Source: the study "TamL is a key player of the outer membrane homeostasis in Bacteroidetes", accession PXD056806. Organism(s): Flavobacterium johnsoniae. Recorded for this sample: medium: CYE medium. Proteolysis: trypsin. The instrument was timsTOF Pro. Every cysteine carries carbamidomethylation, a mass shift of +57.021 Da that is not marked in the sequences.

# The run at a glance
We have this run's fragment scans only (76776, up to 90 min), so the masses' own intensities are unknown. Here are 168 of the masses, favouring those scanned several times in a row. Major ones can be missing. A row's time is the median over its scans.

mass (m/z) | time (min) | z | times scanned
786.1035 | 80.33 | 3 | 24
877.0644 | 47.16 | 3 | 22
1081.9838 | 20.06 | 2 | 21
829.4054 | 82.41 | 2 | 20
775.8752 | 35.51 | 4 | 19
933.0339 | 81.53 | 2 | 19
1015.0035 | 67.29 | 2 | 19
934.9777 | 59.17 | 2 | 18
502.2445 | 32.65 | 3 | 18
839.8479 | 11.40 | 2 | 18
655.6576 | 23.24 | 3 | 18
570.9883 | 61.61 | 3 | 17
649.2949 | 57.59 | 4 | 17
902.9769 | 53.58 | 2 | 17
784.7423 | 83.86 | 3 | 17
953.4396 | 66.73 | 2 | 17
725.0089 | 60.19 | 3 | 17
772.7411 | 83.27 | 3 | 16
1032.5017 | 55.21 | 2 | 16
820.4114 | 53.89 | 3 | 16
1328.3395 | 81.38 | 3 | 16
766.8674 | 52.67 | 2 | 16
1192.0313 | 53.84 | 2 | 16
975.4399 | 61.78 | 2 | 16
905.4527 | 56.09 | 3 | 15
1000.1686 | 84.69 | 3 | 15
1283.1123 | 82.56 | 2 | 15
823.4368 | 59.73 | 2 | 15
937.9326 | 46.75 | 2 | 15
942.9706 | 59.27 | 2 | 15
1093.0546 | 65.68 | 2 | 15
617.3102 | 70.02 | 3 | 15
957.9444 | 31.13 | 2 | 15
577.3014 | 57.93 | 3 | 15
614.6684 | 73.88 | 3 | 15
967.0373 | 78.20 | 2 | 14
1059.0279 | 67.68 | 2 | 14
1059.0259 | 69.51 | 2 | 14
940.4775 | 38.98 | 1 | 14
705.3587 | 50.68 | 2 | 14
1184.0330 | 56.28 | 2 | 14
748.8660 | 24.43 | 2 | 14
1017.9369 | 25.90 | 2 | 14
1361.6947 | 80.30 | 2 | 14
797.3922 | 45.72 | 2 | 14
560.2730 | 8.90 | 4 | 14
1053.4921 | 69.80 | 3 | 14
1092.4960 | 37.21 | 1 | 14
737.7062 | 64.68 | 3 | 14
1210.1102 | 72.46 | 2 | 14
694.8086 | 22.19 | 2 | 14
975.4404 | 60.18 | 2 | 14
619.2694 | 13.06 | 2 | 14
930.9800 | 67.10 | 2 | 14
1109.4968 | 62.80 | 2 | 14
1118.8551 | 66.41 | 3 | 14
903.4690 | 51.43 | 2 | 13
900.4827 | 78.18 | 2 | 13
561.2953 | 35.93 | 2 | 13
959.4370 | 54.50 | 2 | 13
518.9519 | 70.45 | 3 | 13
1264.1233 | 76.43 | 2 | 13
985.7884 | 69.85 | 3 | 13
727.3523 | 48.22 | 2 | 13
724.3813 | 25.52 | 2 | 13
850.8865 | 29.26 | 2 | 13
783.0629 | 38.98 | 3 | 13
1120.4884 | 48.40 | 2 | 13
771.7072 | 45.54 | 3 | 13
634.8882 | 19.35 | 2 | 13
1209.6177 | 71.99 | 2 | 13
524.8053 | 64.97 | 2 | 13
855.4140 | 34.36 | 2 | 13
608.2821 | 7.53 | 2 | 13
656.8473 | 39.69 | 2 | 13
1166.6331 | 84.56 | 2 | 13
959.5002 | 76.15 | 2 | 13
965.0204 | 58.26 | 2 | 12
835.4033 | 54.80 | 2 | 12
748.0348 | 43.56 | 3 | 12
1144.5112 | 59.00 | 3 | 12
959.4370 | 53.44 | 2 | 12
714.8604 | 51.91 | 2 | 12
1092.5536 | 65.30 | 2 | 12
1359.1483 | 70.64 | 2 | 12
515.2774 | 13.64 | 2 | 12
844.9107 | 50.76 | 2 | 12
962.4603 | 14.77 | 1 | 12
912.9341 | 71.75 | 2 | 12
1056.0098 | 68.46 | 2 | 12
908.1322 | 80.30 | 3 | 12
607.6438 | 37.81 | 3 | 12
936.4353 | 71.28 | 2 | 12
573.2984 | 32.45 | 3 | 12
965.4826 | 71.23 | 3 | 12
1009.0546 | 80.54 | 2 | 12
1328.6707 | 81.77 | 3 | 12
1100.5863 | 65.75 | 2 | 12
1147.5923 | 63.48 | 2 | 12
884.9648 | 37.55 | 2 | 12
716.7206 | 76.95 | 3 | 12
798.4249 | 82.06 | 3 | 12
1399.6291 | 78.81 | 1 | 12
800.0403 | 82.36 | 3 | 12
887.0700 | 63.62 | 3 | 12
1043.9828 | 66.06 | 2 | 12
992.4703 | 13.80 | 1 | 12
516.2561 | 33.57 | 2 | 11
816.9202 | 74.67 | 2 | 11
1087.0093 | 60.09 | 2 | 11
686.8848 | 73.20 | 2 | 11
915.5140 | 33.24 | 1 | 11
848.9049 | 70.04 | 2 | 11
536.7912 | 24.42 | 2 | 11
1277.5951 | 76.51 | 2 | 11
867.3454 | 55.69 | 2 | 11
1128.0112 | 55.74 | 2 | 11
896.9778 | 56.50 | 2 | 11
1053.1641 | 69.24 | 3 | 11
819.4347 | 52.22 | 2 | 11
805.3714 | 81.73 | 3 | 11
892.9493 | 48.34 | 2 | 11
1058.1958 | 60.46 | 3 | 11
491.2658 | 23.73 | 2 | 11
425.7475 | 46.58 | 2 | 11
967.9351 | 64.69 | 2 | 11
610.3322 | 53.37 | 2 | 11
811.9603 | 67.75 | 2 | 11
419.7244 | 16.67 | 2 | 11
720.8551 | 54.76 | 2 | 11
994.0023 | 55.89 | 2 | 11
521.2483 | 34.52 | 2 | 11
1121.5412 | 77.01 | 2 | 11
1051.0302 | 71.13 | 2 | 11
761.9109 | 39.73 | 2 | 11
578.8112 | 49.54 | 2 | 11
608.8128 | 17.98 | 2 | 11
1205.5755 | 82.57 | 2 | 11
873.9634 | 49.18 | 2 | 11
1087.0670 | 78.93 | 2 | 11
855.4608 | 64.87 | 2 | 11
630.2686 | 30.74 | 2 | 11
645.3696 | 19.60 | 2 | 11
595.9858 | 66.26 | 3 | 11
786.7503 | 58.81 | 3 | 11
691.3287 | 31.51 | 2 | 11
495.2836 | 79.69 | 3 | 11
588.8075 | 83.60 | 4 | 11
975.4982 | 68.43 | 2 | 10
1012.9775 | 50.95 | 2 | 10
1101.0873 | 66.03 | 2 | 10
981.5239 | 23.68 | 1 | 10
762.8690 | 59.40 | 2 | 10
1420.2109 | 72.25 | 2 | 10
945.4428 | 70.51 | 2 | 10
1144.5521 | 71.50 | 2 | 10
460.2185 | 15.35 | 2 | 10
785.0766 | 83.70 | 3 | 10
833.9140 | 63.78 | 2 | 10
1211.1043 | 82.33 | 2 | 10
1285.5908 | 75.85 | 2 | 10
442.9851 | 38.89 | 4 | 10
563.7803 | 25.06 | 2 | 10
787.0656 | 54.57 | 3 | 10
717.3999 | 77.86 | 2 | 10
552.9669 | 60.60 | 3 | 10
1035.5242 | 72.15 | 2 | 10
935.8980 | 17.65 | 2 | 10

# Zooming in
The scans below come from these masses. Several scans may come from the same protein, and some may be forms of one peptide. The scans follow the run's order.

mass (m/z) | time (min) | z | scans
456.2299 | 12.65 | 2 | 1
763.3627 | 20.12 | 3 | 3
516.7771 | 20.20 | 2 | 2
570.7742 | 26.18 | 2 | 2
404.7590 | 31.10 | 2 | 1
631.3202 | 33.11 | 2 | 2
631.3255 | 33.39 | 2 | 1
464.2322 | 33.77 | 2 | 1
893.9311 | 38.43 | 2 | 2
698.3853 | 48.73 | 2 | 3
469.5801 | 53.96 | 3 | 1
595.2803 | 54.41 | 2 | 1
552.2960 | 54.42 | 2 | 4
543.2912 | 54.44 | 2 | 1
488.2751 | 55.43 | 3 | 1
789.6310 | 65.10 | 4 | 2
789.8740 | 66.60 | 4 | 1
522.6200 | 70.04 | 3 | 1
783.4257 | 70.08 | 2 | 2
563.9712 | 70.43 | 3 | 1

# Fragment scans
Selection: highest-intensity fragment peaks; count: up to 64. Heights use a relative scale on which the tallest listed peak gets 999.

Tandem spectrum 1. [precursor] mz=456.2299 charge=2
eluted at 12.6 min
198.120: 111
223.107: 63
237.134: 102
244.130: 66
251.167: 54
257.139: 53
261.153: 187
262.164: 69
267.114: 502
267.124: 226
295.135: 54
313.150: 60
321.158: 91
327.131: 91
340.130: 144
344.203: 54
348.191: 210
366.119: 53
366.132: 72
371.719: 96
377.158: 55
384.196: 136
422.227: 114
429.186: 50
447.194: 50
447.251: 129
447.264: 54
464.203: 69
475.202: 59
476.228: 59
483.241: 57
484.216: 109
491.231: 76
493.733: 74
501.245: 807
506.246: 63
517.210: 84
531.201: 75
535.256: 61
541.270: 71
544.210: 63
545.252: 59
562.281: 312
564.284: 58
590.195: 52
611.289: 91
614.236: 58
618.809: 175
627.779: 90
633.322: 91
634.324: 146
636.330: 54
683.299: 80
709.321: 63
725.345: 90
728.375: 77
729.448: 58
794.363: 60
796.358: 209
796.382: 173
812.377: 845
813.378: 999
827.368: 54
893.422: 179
Peaks accounted for: {"y2 +NK": 261.153, "y3 +S": 348.191, "y4 +V": 447.251, "y5 +D": 562.281, "y6 +Y": 725.345, "y7 +S": 812.377, "y2-NH3": 244.130, "y5-NH3": 545.252, "y7-H2O": 794.363, "b4-H2O": 447.194, "internal SYD": 366.132}
Proposed sequence: VSYDVSNK
Chance of being right: 0.99
From: EF-hand domain-containing protein (SAMN05444388_10398, A0A1M5KIX2)

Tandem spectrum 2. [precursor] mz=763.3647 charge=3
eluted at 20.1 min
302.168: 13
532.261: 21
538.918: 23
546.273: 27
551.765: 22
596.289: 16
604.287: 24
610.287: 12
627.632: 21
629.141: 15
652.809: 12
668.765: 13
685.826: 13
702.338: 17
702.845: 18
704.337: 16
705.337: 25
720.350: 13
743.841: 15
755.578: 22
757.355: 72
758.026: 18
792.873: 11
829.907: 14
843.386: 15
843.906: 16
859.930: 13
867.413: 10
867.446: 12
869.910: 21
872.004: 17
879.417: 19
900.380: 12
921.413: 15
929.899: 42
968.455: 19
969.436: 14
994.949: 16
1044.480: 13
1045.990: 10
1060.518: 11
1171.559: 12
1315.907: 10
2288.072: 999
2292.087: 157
Peaks accounted for: {"y4": 532.261, "y6 +TA": 704.337, "y7 +Y": 867.413, "y8 +T": 968.455, "y16²⁺": 929.899, "y18²⁺ +TK": 1044.480, "b3 +TVT": 302.168, "b11²⁺": 610.287, "b14²⁺ +TTY": 792.873, "b15²⁺ +T": 843.386, "y12-H2O²⁺": 705.337, "y16-NH3²⁺": 921.413, "b13-H2O²⁺": 702.338, "b16-H2O²⁺": 869.910, "p-H2O³⁺": 757.355, "p": 2288.072, "b13-H2O²⁺ iso1": 702.845}
Proposed sequence: TVTKDSNDKETTTYTAPEMR
Chance of being right: 0.90
From: Hypothetical lipoprotein (Fjoh_0823, A5FLQ8)

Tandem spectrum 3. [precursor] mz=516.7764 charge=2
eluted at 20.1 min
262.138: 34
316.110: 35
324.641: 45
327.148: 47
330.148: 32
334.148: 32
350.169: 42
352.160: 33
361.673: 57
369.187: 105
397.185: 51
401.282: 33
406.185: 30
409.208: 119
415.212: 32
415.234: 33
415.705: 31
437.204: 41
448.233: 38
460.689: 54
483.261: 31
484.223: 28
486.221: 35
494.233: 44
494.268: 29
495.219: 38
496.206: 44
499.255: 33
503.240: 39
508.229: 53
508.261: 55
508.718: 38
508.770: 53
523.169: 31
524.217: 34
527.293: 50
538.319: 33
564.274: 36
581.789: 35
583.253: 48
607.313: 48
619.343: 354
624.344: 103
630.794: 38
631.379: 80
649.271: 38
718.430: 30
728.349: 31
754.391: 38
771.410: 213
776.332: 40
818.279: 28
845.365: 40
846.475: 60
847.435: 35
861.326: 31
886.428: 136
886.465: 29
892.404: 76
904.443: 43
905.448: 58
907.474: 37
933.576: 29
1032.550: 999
Peaks accounted for: {"y2 +DK": 262.138, "y3 +F": 409.208, "y5 +PL": 619.343, "y7 +NN": 847.435, "y8 +G": 904.443, "b6": 624.344, "b7 +F": 771.410, "b8 +D": 886.428, "y7-H2O²⁺": 415.212, "y7-NH3²⁺": 415.705, "b4-NH3": 397.185, "b5-NH3": 494.233, "b6-NH3": 607.313, "b7-NH3": 754.391, "p-NH3²⁺": 508.261}
Proposed sequence: KGNNPLFDK
Chance of being right: 0.99
From: Multifunctional fusion protein (secDF, Q5I6C2)

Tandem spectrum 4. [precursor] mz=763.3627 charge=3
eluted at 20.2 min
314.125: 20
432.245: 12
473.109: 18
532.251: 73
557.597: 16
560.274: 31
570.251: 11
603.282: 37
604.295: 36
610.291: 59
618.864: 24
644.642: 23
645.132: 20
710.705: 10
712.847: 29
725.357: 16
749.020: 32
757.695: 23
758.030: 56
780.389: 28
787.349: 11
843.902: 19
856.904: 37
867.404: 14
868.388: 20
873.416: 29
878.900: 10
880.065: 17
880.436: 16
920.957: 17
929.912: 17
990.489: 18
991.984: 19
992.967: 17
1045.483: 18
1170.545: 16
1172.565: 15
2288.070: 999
The same precursor as scan 2 and at about the same time. The peaks in common include that scan's b11²⁺, y4, y7 and y16²⁺.
Peaks accounted for: {"y4": 532.251, "y5 +A": 603.282, "y7 +YT": 867.404, "y10 +TTT": 1170.545, "y16²⁺": 929.912, "b11²⁺": 610.291, "b16²⁺": 878.900, "p-NH3³⁺": 757.695, "p": 2288.070, "p-NH3³⁺ iso1": 758.030}
Proposed sequence: TVTKDSNDKETTTYTAPEMR
Chance of being right: 0.90
From: Hypothetical lipoprotein (Fjoh_0823, A5FLQ8)

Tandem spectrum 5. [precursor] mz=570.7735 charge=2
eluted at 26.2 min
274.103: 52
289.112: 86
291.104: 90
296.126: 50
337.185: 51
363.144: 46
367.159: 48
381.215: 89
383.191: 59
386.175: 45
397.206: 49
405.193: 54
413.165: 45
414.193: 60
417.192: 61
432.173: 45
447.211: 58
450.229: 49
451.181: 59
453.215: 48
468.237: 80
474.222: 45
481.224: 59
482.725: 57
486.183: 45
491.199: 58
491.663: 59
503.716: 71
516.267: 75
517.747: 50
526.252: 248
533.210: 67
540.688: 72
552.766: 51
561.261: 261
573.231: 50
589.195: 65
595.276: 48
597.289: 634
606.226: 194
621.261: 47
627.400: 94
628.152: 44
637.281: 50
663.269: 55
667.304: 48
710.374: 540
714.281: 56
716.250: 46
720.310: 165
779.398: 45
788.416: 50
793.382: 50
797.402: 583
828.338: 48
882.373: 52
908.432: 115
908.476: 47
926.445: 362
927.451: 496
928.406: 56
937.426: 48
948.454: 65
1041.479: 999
Peaks accounted for: {"y3 +AYK": 381.215, "y4 +S": 468.237, "y5 +E": 597.289, "y6 +I": 710.374, "y7 +S": 797.402, "y8 +E": 926.445, "y9 +D": 1041.479, "y4-H2O": 450.229, "y7-H2O": 779.398, "y8-H2O": 908.432, "b4-H2O": 413.165, "b5-H2O": 526.252, "internal ESAY": 451.181}
Proposed sequence: VDESIESAYK
Chance of being right: 0.99
From: Multifunctional fusion protein (secDF, Q5I6C2)

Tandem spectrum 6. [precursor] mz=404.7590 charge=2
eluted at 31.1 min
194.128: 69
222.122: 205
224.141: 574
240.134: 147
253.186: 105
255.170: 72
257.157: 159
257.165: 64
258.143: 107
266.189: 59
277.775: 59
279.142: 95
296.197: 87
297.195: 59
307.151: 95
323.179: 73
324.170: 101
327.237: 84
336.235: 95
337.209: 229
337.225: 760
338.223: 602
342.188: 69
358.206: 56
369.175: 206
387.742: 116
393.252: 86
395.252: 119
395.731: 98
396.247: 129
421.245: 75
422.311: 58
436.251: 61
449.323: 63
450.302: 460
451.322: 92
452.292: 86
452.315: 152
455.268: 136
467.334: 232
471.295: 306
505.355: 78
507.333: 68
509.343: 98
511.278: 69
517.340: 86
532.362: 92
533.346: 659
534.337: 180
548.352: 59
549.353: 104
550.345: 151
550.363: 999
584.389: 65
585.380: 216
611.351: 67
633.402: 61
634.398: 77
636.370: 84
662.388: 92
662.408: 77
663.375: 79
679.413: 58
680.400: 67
Peaks accounted for: none
Proposed sequence: no peptide assigned

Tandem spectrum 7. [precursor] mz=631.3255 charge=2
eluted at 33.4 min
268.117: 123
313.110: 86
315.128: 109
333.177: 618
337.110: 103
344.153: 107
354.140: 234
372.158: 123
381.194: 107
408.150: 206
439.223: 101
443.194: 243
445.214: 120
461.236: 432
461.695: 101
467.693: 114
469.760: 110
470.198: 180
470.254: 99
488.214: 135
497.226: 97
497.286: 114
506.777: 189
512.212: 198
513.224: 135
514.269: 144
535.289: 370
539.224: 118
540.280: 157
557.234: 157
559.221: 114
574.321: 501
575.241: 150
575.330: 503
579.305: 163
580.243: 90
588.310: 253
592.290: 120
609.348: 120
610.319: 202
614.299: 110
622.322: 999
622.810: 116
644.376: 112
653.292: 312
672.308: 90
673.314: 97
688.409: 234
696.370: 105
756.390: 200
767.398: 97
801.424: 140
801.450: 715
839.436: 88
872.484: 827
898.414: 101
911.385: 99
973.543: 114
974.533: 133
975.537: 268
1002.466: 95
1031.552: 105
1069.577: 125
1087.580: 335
Peaks accounted for: {"y3 +DAK": 333.177, "y4 +Q": 461.236, "y5 +L": 574.321, "y7 +NL": 801.450, "y8 +A": 872.484, "y9 +T": 973.543, "y11 +GG": 1087.580, "b7": 575.241, "b9 +LL": 801.424, "y10-H2O²⁺": 506.777, "y11-H2O": 1069.577, "y11-H2O²⁺": 535.289, "y12-NH3²⁺": 579.305, "b5-H2O": 372.158, "b6-H2O": 443.194, "b7-H2O": 557.234, "p-H2O²⁺": 622.322, "p-NH3²⁺": 622.810, "internal QDA": 315.128}
Proposed sequence: SSGGTANLLQDAK
Chance of being right: 0.99
From: Hypothetical lipoprotein (Fjoh_0823, A5FLQ8)

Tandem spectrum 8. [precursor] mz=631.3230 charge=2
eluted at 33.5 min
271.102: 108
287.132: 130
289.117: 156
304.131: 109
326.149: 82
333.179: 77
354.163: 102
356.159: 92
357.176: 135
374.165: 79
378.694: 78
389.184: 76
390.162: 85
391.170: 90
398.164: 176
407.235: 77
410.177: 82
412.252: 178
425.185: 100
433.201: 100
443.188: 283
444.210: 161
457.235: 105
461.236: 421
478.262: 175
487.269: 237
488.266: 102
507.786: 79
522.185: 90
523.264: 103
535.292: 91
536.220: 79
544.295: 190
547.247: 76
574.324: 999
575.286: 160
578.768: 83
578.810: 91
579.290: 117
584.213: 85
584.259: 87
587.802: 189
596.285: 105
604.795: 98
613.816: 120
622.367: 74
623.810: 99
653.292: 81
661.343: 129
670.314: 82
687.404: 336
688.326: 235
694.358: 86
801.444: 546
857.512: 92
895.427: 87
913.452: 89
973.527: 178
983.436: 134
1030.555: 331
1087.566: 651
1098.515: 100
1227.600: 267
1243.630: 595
The same precursor as scan 7 and at about the same time. The peaks in common include that scan's y3, y4, y5, y7, y9 and y11.
Peaks accounted for: {"y3 +DAK": 333.179, "y4 +Q": 461.236, "y5 +L": 574.324, "y6 +L": 687.404, "y7 +N": 801.444, "y9 +TA": 973.527, "y9²⁺": 487.269, "y10 +G": 1030.555, "y11 +G": 1087.566, "y11²⁺": 544.295, "y12²⁺ +S": 587.802, "b4": 289.117, "b5 +T": 390.162, "b8 +ANL": 688.326, "y4-NH3": 444.210, "y9-H2O²⁺": 478.262, "y11-H2O²⁺": 535.292, "y12-H2O²⁺": 578.810, "y12-NH3²⁺": 579.290, "b4-H2O": 271.102, "b6-H2O": 443.188, "b8-H2O": 670.314, "b12-NH3": 1098.515, "internal LQD": 357.176}
Proposed sequence: SSGGTANLLQDAK
Chance of being right: 0.99
From: Hypothetical lipoprotein (Fjoh_0823, A5FLQ8)

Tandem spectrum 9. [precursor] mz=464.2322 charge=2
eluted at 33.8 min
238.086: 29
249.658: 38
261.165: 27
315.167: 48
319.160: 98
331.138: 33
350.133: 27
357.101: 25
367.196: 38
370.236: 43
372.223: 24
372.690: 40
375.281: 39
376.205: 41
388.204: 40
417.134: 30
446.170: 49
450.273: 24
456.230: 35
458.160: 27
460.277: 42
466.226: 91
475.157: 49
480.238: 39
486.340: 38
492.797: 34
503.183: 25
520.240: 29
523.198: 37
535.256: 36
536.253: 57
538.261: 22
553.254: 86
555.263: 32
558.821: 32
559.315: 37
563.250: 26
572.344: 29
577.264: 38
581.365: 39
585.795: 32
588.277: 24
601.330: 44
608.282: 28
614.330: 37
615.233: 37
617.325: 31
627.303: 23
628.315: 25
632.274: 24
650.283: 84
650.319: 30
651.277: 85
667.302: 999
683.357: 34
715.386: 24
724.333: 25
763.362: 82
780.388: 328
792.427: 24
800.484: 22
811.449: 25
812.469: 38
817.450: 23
Peaks accounted for: {"y3 +DGK": 319.160, "y4 +F": 466.226, "y5 +S": 553.254, "y6 +N": 667.302, "y7 +I": 780.388, "b2 +FI": 261.165, "b6": 724.333, "y5-H2O": 535.256, "y6-NH3": 650.283, "y7-NH3": 763.362, "internal INS": 315.167, "internal SFD": 350.133}
Proposed sequence: FINSFDGK
Chance of being right: 0.99
From: Multifunctional fusion protein (secDF, Q5I6C2)

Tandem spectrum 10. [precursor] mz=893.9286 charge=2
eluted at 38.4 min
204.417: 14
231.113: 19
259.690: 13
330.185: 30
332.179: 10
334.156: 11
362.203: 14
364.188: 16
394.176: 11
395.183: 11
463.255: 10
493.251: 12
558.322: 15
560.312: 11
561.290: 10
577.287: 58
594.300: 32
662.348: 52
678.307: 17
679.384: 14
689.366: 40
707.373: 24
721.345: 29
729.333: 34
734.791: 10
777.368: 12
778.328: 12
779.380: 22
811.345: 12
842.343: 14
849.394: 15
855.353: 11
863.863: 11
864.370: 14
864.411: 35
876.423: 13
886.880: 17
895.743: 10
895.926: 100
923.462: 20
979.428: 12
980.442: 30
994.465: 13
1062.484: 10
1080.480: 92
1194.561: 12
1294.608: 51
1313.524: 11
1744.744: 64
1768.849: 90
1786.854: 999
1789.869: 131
Peaks accounted for: {"y5": 561.290, "y6 +T": 662.348, "y7 +D": 777.368, "y8 +S": 864.411, "y9 +D": 979.428, "y10 +T": 1080.480, "y12 +TL": 1294.608, "y13²⁺ +Y": 729.333, "b2 +VM": 231.113, "b3 +V": 330.185, "b4 +Y": 493.251, "b5 +T": 594.300, "b6 +L": 707.373, "b8 +TD": 923.462, "y10-H2O": 1062.484, "b6-H2O": 689.366, "a6": 679.384, "p": 1786.854, "internal VYT": 364.188, "internal MVY": 394.176}
Proposed sequence: VMVYTLTDSDTNKDGK
Chance of being right: 0.99
From: EF-hand domain-containing protein (SAMN05444388_10398, A0A1M5KIX2)

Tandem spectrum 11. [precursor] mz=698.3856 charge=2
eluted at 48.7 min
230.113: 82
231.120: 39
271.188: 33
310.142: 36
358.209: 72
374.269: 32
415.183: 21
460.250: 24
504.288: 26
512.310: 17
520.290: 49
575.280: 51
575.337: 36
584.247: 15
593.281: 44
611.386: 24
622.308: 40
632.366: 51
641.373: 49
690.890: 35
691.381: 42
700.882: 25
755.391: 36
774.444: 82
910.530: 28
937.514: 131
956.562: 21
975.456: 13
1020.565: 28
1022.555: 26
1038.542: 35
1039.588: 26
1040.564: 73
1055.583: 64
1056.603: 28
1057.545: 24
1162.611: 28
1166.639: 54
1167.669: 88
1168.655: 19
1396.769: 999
Peaks accounted for: {"y2 +PN": 230.113, "y3 +K": 358.209, "y5 +YT": 622.308, "b4": 512.310, "b5 +V": 611.386, "b6 +Y": 774.444, "b7 +Y": 937.514, "b8 +T": 1038.542, "b9 +K": 1166.639, "b10²⁺ +P": 632.366, "b7-H2O²⁺": 460.250, "b8-H2O": 1020.565}
Proposed sequence: LRLEVYYTKPN
Chance of being right: 0.99
From: Hypothetical lipoprotein (Fjoh_0823, A5FLQ8)

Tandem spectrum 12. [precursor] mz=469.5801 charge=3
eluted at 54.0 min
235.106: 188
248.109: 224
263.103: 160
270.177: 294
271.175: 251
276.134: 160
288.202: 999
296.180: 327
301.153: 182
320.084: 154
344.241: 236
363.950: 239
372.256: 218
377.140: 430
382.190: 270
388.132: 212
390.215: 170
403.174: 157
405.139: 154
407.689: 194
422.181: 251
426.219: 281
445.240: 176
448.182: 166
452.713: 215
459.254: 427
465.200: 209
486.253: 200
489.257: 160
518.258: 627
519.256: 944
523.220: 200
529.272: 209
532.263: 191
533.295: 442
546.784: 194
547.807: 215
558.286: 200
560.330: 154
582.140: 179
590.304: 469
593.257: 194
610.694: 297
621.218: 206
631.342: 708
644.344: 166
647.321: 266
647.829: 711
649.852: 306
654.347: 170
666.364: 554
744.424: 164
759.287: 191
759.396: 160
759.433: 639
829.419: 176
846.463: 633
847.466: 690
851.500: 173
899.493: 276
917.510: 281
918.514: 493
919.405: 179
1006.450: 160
Peaks accounted for: {"y2 +IR": 288.202, "y4 +DD": 518.258, "y5 +L": 631.342, "y6 +K": 759.433, "y7 +S": 846.463, "y8 +A": 917.510, "y8²⁺": 459.254, "y10²⁺ +DF": 590.304, "y11²⁺ +N": 647.321, "b8²⁺": 445.240, "y2-NH3": 271.175, "y8-H2O": 899.493, "internal NDFA": 448.182, "y7 iso1": 847.466}
Proposed sequence: LNDFASKLDDIR
Chance of being right: 0.99
From: Hypothetical lipoprotein (Fjoh_0823, A5FLQ8)

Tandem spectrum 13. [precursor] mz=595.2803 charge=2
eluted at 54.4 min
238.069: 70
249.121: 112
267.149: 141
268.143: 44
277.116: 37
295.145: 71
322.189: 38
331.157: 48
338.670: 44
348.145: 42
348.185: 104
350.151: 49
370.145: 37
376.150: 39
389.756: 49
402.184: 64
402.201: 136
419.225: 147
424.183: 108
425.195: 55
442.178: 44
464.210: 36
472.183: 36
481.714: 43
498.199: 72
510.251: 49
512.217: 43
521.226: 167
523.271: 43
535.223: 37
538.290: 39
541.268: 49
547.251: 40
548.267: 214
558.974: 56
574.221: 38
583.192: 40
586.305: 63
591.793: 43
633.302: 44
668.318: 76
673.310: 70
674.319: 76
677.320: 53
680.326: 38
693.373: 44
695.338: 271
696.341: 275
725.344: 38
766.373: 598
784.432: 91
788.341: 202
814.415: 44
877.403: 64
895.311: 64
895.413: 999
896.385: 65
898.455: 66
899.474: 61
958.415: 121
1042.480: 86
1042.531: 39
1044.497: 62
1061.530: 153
Peaks accounted for: {"y3 +NSK": 348.185, "y4 +A": 419.225, "y5 +E": 548.267, "y6 +F": 695.338, "y7 +A": 766.373, "y8 +E": 895.413, "y9 +F": 1042.480, "b2 +FF": 295.145, "b3 +E": 424.183, "y3-NH3": 331.157, "y4-NH3": 402.201, "y6-H2O": 677.320, "y8-H2O": 877.403, "a2": 267.149, "internal FE": 277.116}
Proposed sequence: FFEAFEANSK
Chance of being right: 0.99
From: Multifunctional fusion protein (secDF, Q5I6C2)

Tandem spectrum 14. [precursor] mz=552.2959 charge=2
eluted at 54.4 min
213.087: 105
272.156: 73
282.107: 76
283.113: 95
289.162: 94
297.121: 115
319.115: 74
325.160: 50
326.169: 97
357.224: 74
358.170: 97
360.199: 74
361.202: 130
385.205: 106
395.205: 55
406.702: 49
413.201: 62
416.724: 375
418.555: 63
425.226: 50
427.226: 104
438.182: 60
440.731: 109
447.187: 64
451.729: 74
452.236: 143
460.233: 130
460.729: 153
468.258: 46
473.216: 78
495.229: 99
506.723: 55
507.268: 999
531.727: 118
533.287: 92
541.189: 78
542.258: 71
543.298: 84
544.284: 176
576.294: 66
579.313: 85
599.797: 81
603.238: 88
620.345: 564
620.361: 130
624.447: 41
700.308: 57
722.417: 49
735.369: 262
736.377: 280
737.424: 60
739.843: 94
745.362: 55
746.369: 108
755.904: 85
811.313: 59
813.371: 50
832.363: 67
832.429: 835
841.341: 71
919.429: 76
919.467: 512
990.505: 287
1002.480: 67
Peaks accounted for: {"y2 +NR": 289.162, "y3 +A": 360.199, "y4 +F": 507.268, "y5 +I": 620.345, "y6 +D": 735.369, "y7 +P": 832.429, "y7²⁺": 416.724, "y8 +S": 919.467, "y8²⁺": 460.233, "y9 +A": 990.505, "b3 +LAS": 272.156, "y8-NH3²⁺": 451.729, "b6-H2O": 579.313, "p-H2O²⁺": 543.298, "internal PD": 213.087, "internal PDI": 326.169, "internal SPDI": 413.201}
Proposed sequence: LASPDIFANR
Chance of being right: 0.99
From: Multifunctional fusion protein (secDF, Q5I6C2)

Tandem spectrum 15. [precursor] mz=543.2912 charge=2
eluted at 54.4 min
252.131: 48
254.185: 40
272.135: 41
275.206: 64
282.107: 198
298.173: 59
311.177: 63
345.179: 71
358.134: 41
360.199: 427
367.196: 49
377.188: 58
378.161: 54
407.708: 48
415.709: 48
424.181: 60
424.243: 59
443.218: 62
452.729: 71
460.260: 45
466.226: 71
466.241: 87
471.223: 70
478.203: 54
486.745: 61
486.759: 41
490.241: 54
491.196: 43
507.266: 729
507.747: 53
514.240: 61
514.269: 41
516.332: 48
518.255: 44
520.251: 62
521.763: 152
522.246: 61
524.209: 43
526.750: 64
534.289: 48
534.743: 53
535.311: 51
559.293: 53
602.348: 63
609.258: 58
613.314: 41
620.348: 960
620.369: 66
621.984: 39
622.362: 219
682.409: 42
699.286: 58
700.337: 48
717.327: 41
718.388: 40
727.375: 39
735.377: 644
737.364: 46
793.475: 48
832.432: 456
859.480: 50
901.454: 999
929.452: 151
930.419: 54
Against scan 14, this peptide measures about 18.01 Da lighter. Shared peaks include scan 14's y3, y4, y5, y6 and y7. Shifted by that mass: that scan's y8 to 901.454.
Peaks accounted for: {"y3 +ANR": 360.199, "y4 +F": 507.266, "y5 +I": 620.348, "y6 +D": 735.377, "y7 +P": 832.432, "y8 +S(-h2o)": 901.454, "y9²⁺ +A": 486.745, "b5": 466.226, "y2-NH3": 272.135, "y4-NH3": 490.241, "y7-H2O²⁺": 407.708, "p-H2O²⁺": 534.289, "internal S(-h2o)PD": 282.107}
Proposed sequence: LAS(-h2o)PDIFANR
Chance of being right: 0.90
From: Multifunctional fusion protein (secDF, Q5I6C2)

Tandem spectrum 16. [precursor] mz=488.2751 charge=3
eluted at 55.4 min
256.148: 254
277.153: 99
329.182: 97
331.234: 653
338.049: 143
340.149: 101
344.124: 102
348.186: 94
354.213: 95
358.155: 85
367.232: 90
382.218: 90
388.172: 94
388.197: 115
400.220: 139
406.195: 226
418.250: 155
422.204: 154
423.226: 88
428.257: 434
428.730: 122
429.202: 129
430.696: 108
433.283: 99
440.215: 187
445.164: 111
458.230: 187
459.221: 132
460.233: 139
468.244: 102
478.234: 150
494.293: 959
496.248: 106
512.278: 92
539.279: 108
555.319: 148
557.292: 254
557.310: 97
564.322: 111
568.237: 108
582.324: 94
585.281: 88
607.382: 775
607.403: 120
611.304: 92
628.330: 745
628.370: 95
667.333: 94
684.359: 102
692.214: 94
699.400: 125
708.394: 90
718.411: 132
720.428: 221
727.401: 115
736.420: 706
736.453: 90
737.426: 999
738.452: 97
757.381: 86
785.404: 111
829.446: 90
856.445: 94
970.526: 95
Peaks accounted for: {"y3 +ALK": 331.234, "y4 +Y": 494.293, "y5 +L": 607.382, "y6 +E": 736.420, "y7²⁺ +V": 418.250, "b3 +AKE": 329.182, "b4 +V": 428.257, "b5 +E": 557.292, "b6 +A": 628.330, "b7 +V": 727.401, "b8 +E": 856.445, "b8²⁺": 428.730, "y6-H2O": 718.411, "b5-H2O": 539.279, "b6-NH3": 611.304, "a7": 699.400, "internal LY": 277.153, "internal ELY": 406.195}
Proposed sequence: AKEVEAVELYALK
Chance of being right: 0.99
From: Multifunctional fusion protein (secDF, Q5I6C2)

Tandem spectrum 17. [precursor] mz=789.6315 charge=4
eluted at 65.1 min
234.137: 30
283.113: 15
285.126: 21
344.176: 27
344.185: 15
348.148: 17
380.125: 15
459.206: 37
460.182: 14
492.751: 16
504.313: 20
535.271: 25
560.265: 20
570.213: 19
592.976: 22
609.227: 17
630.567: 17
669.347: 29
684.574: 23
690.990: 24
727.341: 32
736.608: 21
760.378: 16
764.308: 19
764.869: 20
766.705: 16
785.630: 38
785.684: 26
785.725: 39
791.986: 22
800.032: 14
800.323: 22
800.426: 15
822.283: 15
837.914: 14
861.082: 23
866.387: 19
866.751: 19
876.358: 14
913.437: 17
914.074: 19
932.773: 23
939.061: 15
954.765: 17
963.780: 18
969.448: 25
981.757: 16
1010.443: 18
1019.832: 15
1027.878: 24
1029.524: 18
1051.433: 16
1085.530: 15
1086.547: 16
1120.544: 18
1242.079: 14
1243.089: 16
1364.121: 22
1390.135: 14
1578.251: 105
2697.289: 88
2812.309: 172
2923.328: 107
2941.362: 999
Peaks accounted for: {"y9": 1086.547, "y19²⁺": 1120.544, "y23": 2697.289, "y24 +D": 2812.309, "y25 +E": 2941.362, "b3 +TIE": 344.185, "b4 +D": 459.206, "b5 +T": 560.265, "y9-NH3²⁺": 535.271, "y25-H2O": 2923.328, "p²⁺": 1578.251}
Proposed sequence: TIEDTNQNGQFDKNDVLHYNYIDLASK
Chance of being right: 0.60
From: EF-hand domain-containing protein (SAMN05444388_10398, A0A1M5KIX2), if the peptide is right

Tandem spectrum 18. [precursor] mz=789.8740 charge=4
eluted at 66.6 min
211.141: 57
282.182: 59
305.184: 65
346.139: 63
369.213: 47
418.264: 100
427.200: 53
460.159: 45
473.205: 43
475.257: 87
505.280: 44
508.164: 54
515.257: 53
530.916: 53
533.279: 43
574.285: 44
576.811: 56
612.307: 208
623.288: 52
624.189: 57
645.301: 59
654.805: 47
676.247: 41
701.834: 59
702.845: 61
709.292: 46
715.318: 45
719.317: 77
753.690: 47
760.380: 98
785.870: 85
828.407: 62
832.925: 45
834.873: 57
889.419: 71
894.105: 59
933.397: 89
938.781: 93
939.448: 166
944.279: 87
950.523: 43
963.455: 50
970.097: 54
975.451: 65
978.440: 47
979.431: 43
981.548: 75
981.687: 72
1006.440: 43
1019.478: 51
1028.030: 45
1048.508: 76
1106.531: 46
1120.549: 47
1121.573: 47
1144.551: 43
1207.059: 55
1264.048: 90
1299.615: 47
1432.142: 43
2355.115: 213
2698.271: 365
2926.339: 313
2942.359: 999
Peaks accounted for: {"y3 +ASK": 305.184, "y4 +L": 418.264, "y10²⁺": 612.307, "y14²⁺": 832.925, "y17²⁺ +FDK": 1028.030, "y19²⁺ +GQ": 1120.549, "y20 +N(deam)": 2355.115, "y21³⁺ +Q": 828.407, "y23 +TN": 2698.271, "y25 +ED": 2942.359}
Proposed sequence: TIEDTNQN(deam)GQFDKNDVLHYNYIDLASK
Chance of being right: 0.65
Other contenders: TIEDTN(deam)QNGQFDKNDVLHYNYIDLASK (0.10); TIEDTNQ(deam)NGQFDKNDVLHYNYIDLASK (0.05)
From: EF-hand domain-containing protein (SAMN05444388_10398, A0A1M5KIX2), if the peptide is right

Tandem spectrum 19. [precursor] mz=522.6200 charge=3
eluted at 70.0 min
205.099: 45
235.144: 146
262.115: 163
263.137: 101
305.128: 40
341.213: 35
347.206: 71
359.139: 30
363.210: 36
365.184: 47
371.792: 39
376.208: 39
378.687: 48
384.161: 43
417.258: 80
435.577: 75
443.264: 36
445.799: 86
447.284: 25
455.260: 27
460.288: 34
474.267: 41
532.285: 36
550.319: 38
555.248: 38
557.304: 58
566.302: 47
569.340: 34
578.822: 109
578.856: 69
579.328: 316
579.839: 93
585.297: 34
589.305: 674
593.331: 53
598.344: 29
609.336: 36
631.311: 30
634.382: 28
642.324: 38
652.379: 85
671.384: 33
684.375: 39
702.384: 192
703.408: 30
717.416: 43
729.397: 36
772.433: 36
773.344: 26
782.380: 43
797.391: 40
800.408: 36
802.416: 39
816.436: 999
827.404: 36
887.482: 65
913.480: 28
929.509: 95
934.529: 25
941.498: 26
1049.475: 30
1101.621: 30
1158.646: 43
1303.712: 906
Peaks accounted for: {"y3 +NKR": 417.258, "y4 +D": 532.285, "y5 +G": 589.305, "y6 +L": 702.384, "y7 +N": 816.436, "y8 +I": 929.509, "y10²⁺ +GL": 550.319, "y11²⁺ +G": 578.822, "y12 +F": 1303.712, "b2 +YV": 263.137, "y6-H2O": 684.375, "a2": 235.144, "internal FG": 205.099}
Proposed sequence: YVFGGLINLGDNKR
Chance of being right: 0.99
From: Hypothetical lipoprotein (Fjoh_0823, A5FLQ8)

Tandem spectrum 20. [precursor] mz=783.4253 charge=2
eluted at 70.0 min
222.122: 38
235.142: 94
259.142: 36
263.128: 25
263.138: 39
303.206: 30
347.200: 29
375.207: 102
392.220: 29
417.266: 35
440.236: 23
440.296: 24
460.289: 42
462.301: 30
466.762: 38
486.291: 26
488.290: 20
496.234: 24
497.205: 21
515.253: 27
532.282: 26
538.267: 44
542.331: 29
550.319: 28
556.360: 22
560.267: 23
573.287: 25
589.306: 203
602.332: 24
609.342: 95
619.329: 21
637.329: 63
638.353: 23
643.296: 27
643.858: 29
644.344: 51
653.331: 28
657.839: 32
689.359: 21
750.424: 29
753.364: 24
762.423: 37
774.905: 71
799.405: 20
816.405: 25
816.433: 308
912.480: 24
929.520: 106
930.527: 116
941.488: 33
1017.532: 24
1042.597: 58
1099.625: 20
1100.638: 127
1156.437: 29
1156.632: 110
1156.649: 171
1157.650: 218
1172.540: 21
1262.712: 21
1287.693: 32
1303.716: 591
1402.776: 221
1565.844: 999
Same neutral mass as scan 19, in a different charge state and at about the same time. The peaks in common include that scan's b2, y4, y5, y7, y8, y10²⁺ and y12.
Peaks accounted for: {"y4": 532.282, "y5 +G": 589.306, "y7 +NL": 816.433, "y8 +I": 929.520, "y9 +L": 1042.597, "y10 +G": 1099.625, "y10²⁺": 550.319, "y11 +G": 1156.649, "y12 +F": 1303.716, "y13 +V": 1402.776, "b2 +YV": 263.138, "b6": 637.329, "b7 +I": 750.424, "y4-NH3": 515.253, "y7-NH3": 799.405, "y8-NH3": 912.480, "y12-NH3²⁺": 643.858, "b6-H2O": 619.329, "b10-NH3": 1017.532, "a2": 235.142, "a6": 609.342, "p-NH3²⁺": 774.905, "p": 1565.844, "y8 iso1": 930.527, "y11 iso1": 1157.650}
Proposed sequence: YVFGGLINLGDNKR
Chance of being right: 0.99
From: Hypothetical lipoprotein (Fjoh_0823, A5FLQ8)

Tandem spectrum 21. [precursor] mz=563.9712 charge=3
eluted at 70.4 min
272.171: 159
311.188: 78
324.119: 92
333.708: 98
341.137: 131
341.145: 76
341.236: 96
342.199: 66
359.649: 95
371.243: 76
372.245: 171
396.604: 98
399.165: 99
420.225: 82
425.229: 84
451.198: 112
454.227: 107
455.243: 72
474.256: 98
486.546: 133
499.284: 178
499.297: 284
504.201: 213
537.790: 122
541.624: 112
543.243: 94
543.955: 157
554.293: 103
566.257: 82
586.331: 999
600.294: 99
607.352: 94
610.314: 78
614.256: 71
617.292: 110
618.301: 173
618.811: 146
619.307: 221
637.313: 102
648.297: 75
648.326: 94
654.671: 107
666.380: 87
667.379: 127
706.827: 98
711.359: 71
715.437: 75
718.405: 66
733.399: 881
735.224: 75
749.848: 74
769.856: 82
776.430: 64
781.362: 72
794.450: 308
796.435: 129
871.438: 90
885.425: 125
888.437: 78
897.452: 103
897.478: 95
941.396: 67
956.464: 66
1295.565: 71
Peaks accounted for: {"y2 +PR": 272.171, "y3 +V": 371.243, "y4 +Q": 499.297, "y5 +S": 586.331, "y6 +F": 733.399, "y10²⁺": 618.811, "b7": 794.450, "b7-H2O": 776.430, "internal PNE": 341.145, "y10²⁺ iso1": 619.307}
Proposed sequence: IVLQPNEYFSQVPR
Chance of being right: 0.99
From: Hypothetical lipoprotein (Fjoh_0823, A5FLQ8)

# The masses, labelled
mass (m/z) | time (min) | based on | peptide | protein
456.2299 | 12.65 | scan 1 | VSYDVSNK | EF-hand domain-containing protein (A0A1M5KIX2)
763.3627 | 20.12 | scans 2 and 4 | TVTKDSNDKETTTYTAPEMR | Hypothetical lipoprotein (A5FLQ8)
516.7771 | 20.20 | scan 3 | KGNNPLFDK | secDF
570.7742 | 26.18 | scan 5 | VDESIESAYK | secDF
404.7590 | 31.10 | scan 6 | unassigned | -
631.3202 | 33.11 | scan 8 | SSGGTANLLQDAK | Hypothetical lipoprotein (A5FLQ8)
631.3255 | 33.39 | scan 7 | SSGGTANLLQDAK | Hypothetical lipoprotein (A5FLQ8)
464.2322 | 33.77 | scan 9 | FINSFDGK | secDF
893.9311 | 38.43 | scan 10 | VMVYTLTDSDTNKDGK | EF-hand domain-containing protein (A0A1M5KIX2)
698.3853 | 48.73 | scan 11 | LRLEVYYTKPN | Hypothetical lipoprotein (A5FLQ8)
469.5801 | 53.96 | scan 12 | LNDFASKLDDIR | Hypothetical lipoprotein (A5FLQ8)
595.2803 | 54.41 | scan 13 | FFEAFEANSK | secDF
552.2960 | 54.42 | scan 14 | LASPDIFANR | secDF
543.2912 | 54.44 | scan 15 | LAS(-h2o)PDIFANR | secDF
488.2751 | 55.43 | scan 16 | AKEVEAVELYALK | secDF
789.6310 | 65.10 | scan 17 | TIEDTNQNGQFDKNDVLHYNYIDLASK (uncertain) | EF-hand domain-containing protein (A0A1M5KIX2), if the peptide is right
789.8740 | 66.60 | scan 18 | TIEDTNQN(deam)GQFDKNDVLHYNYIDLASK (uncertain) | EF-hand domain-containing protein (A0A1M5KIX2), if the peptide is right
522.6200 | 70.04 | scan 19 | YVFGGLINLGDNKR | Hypothetical lipoprotein (A5FLQ8)
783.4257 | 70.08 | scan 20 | YVFGGLINLGDNKR | Hypothetical lipoprotein (A5FLQ8)
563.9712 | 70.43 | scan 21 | IVLQPNEYFSQVPR | Hypothetical lipoprotein (A5FLQ8)

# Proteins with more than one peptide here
- Scans 1 and 10: 2 peptides of EF-hand domain-containing protein (SAMN05444388_10398, A0A1M5KIX2). These scans cover residues 36-43 and 151-166 of its 247 residues. Scans 17 and 18 may belong here too.
- Scans 2, 4, 7, 8, 11, 12, 19, 20 and 21: 6 peptides of Hypothetical lipoprotein (Fjoh_0823, A5FLQ8). These scans cover residues 204-223, 312-324, 360-371, 432-445, 491-504 and 528-538 of its 538 residues.
- Scans 3, 5, 9, 13, 14, 15 and 16: 6 peptides of Multifunctional fusion protein (secDF, Q5I6C2). These scans cover residues 131-140, 145-154, 179-188, 292-300, 356-368 and 786-793 of its 991 residues.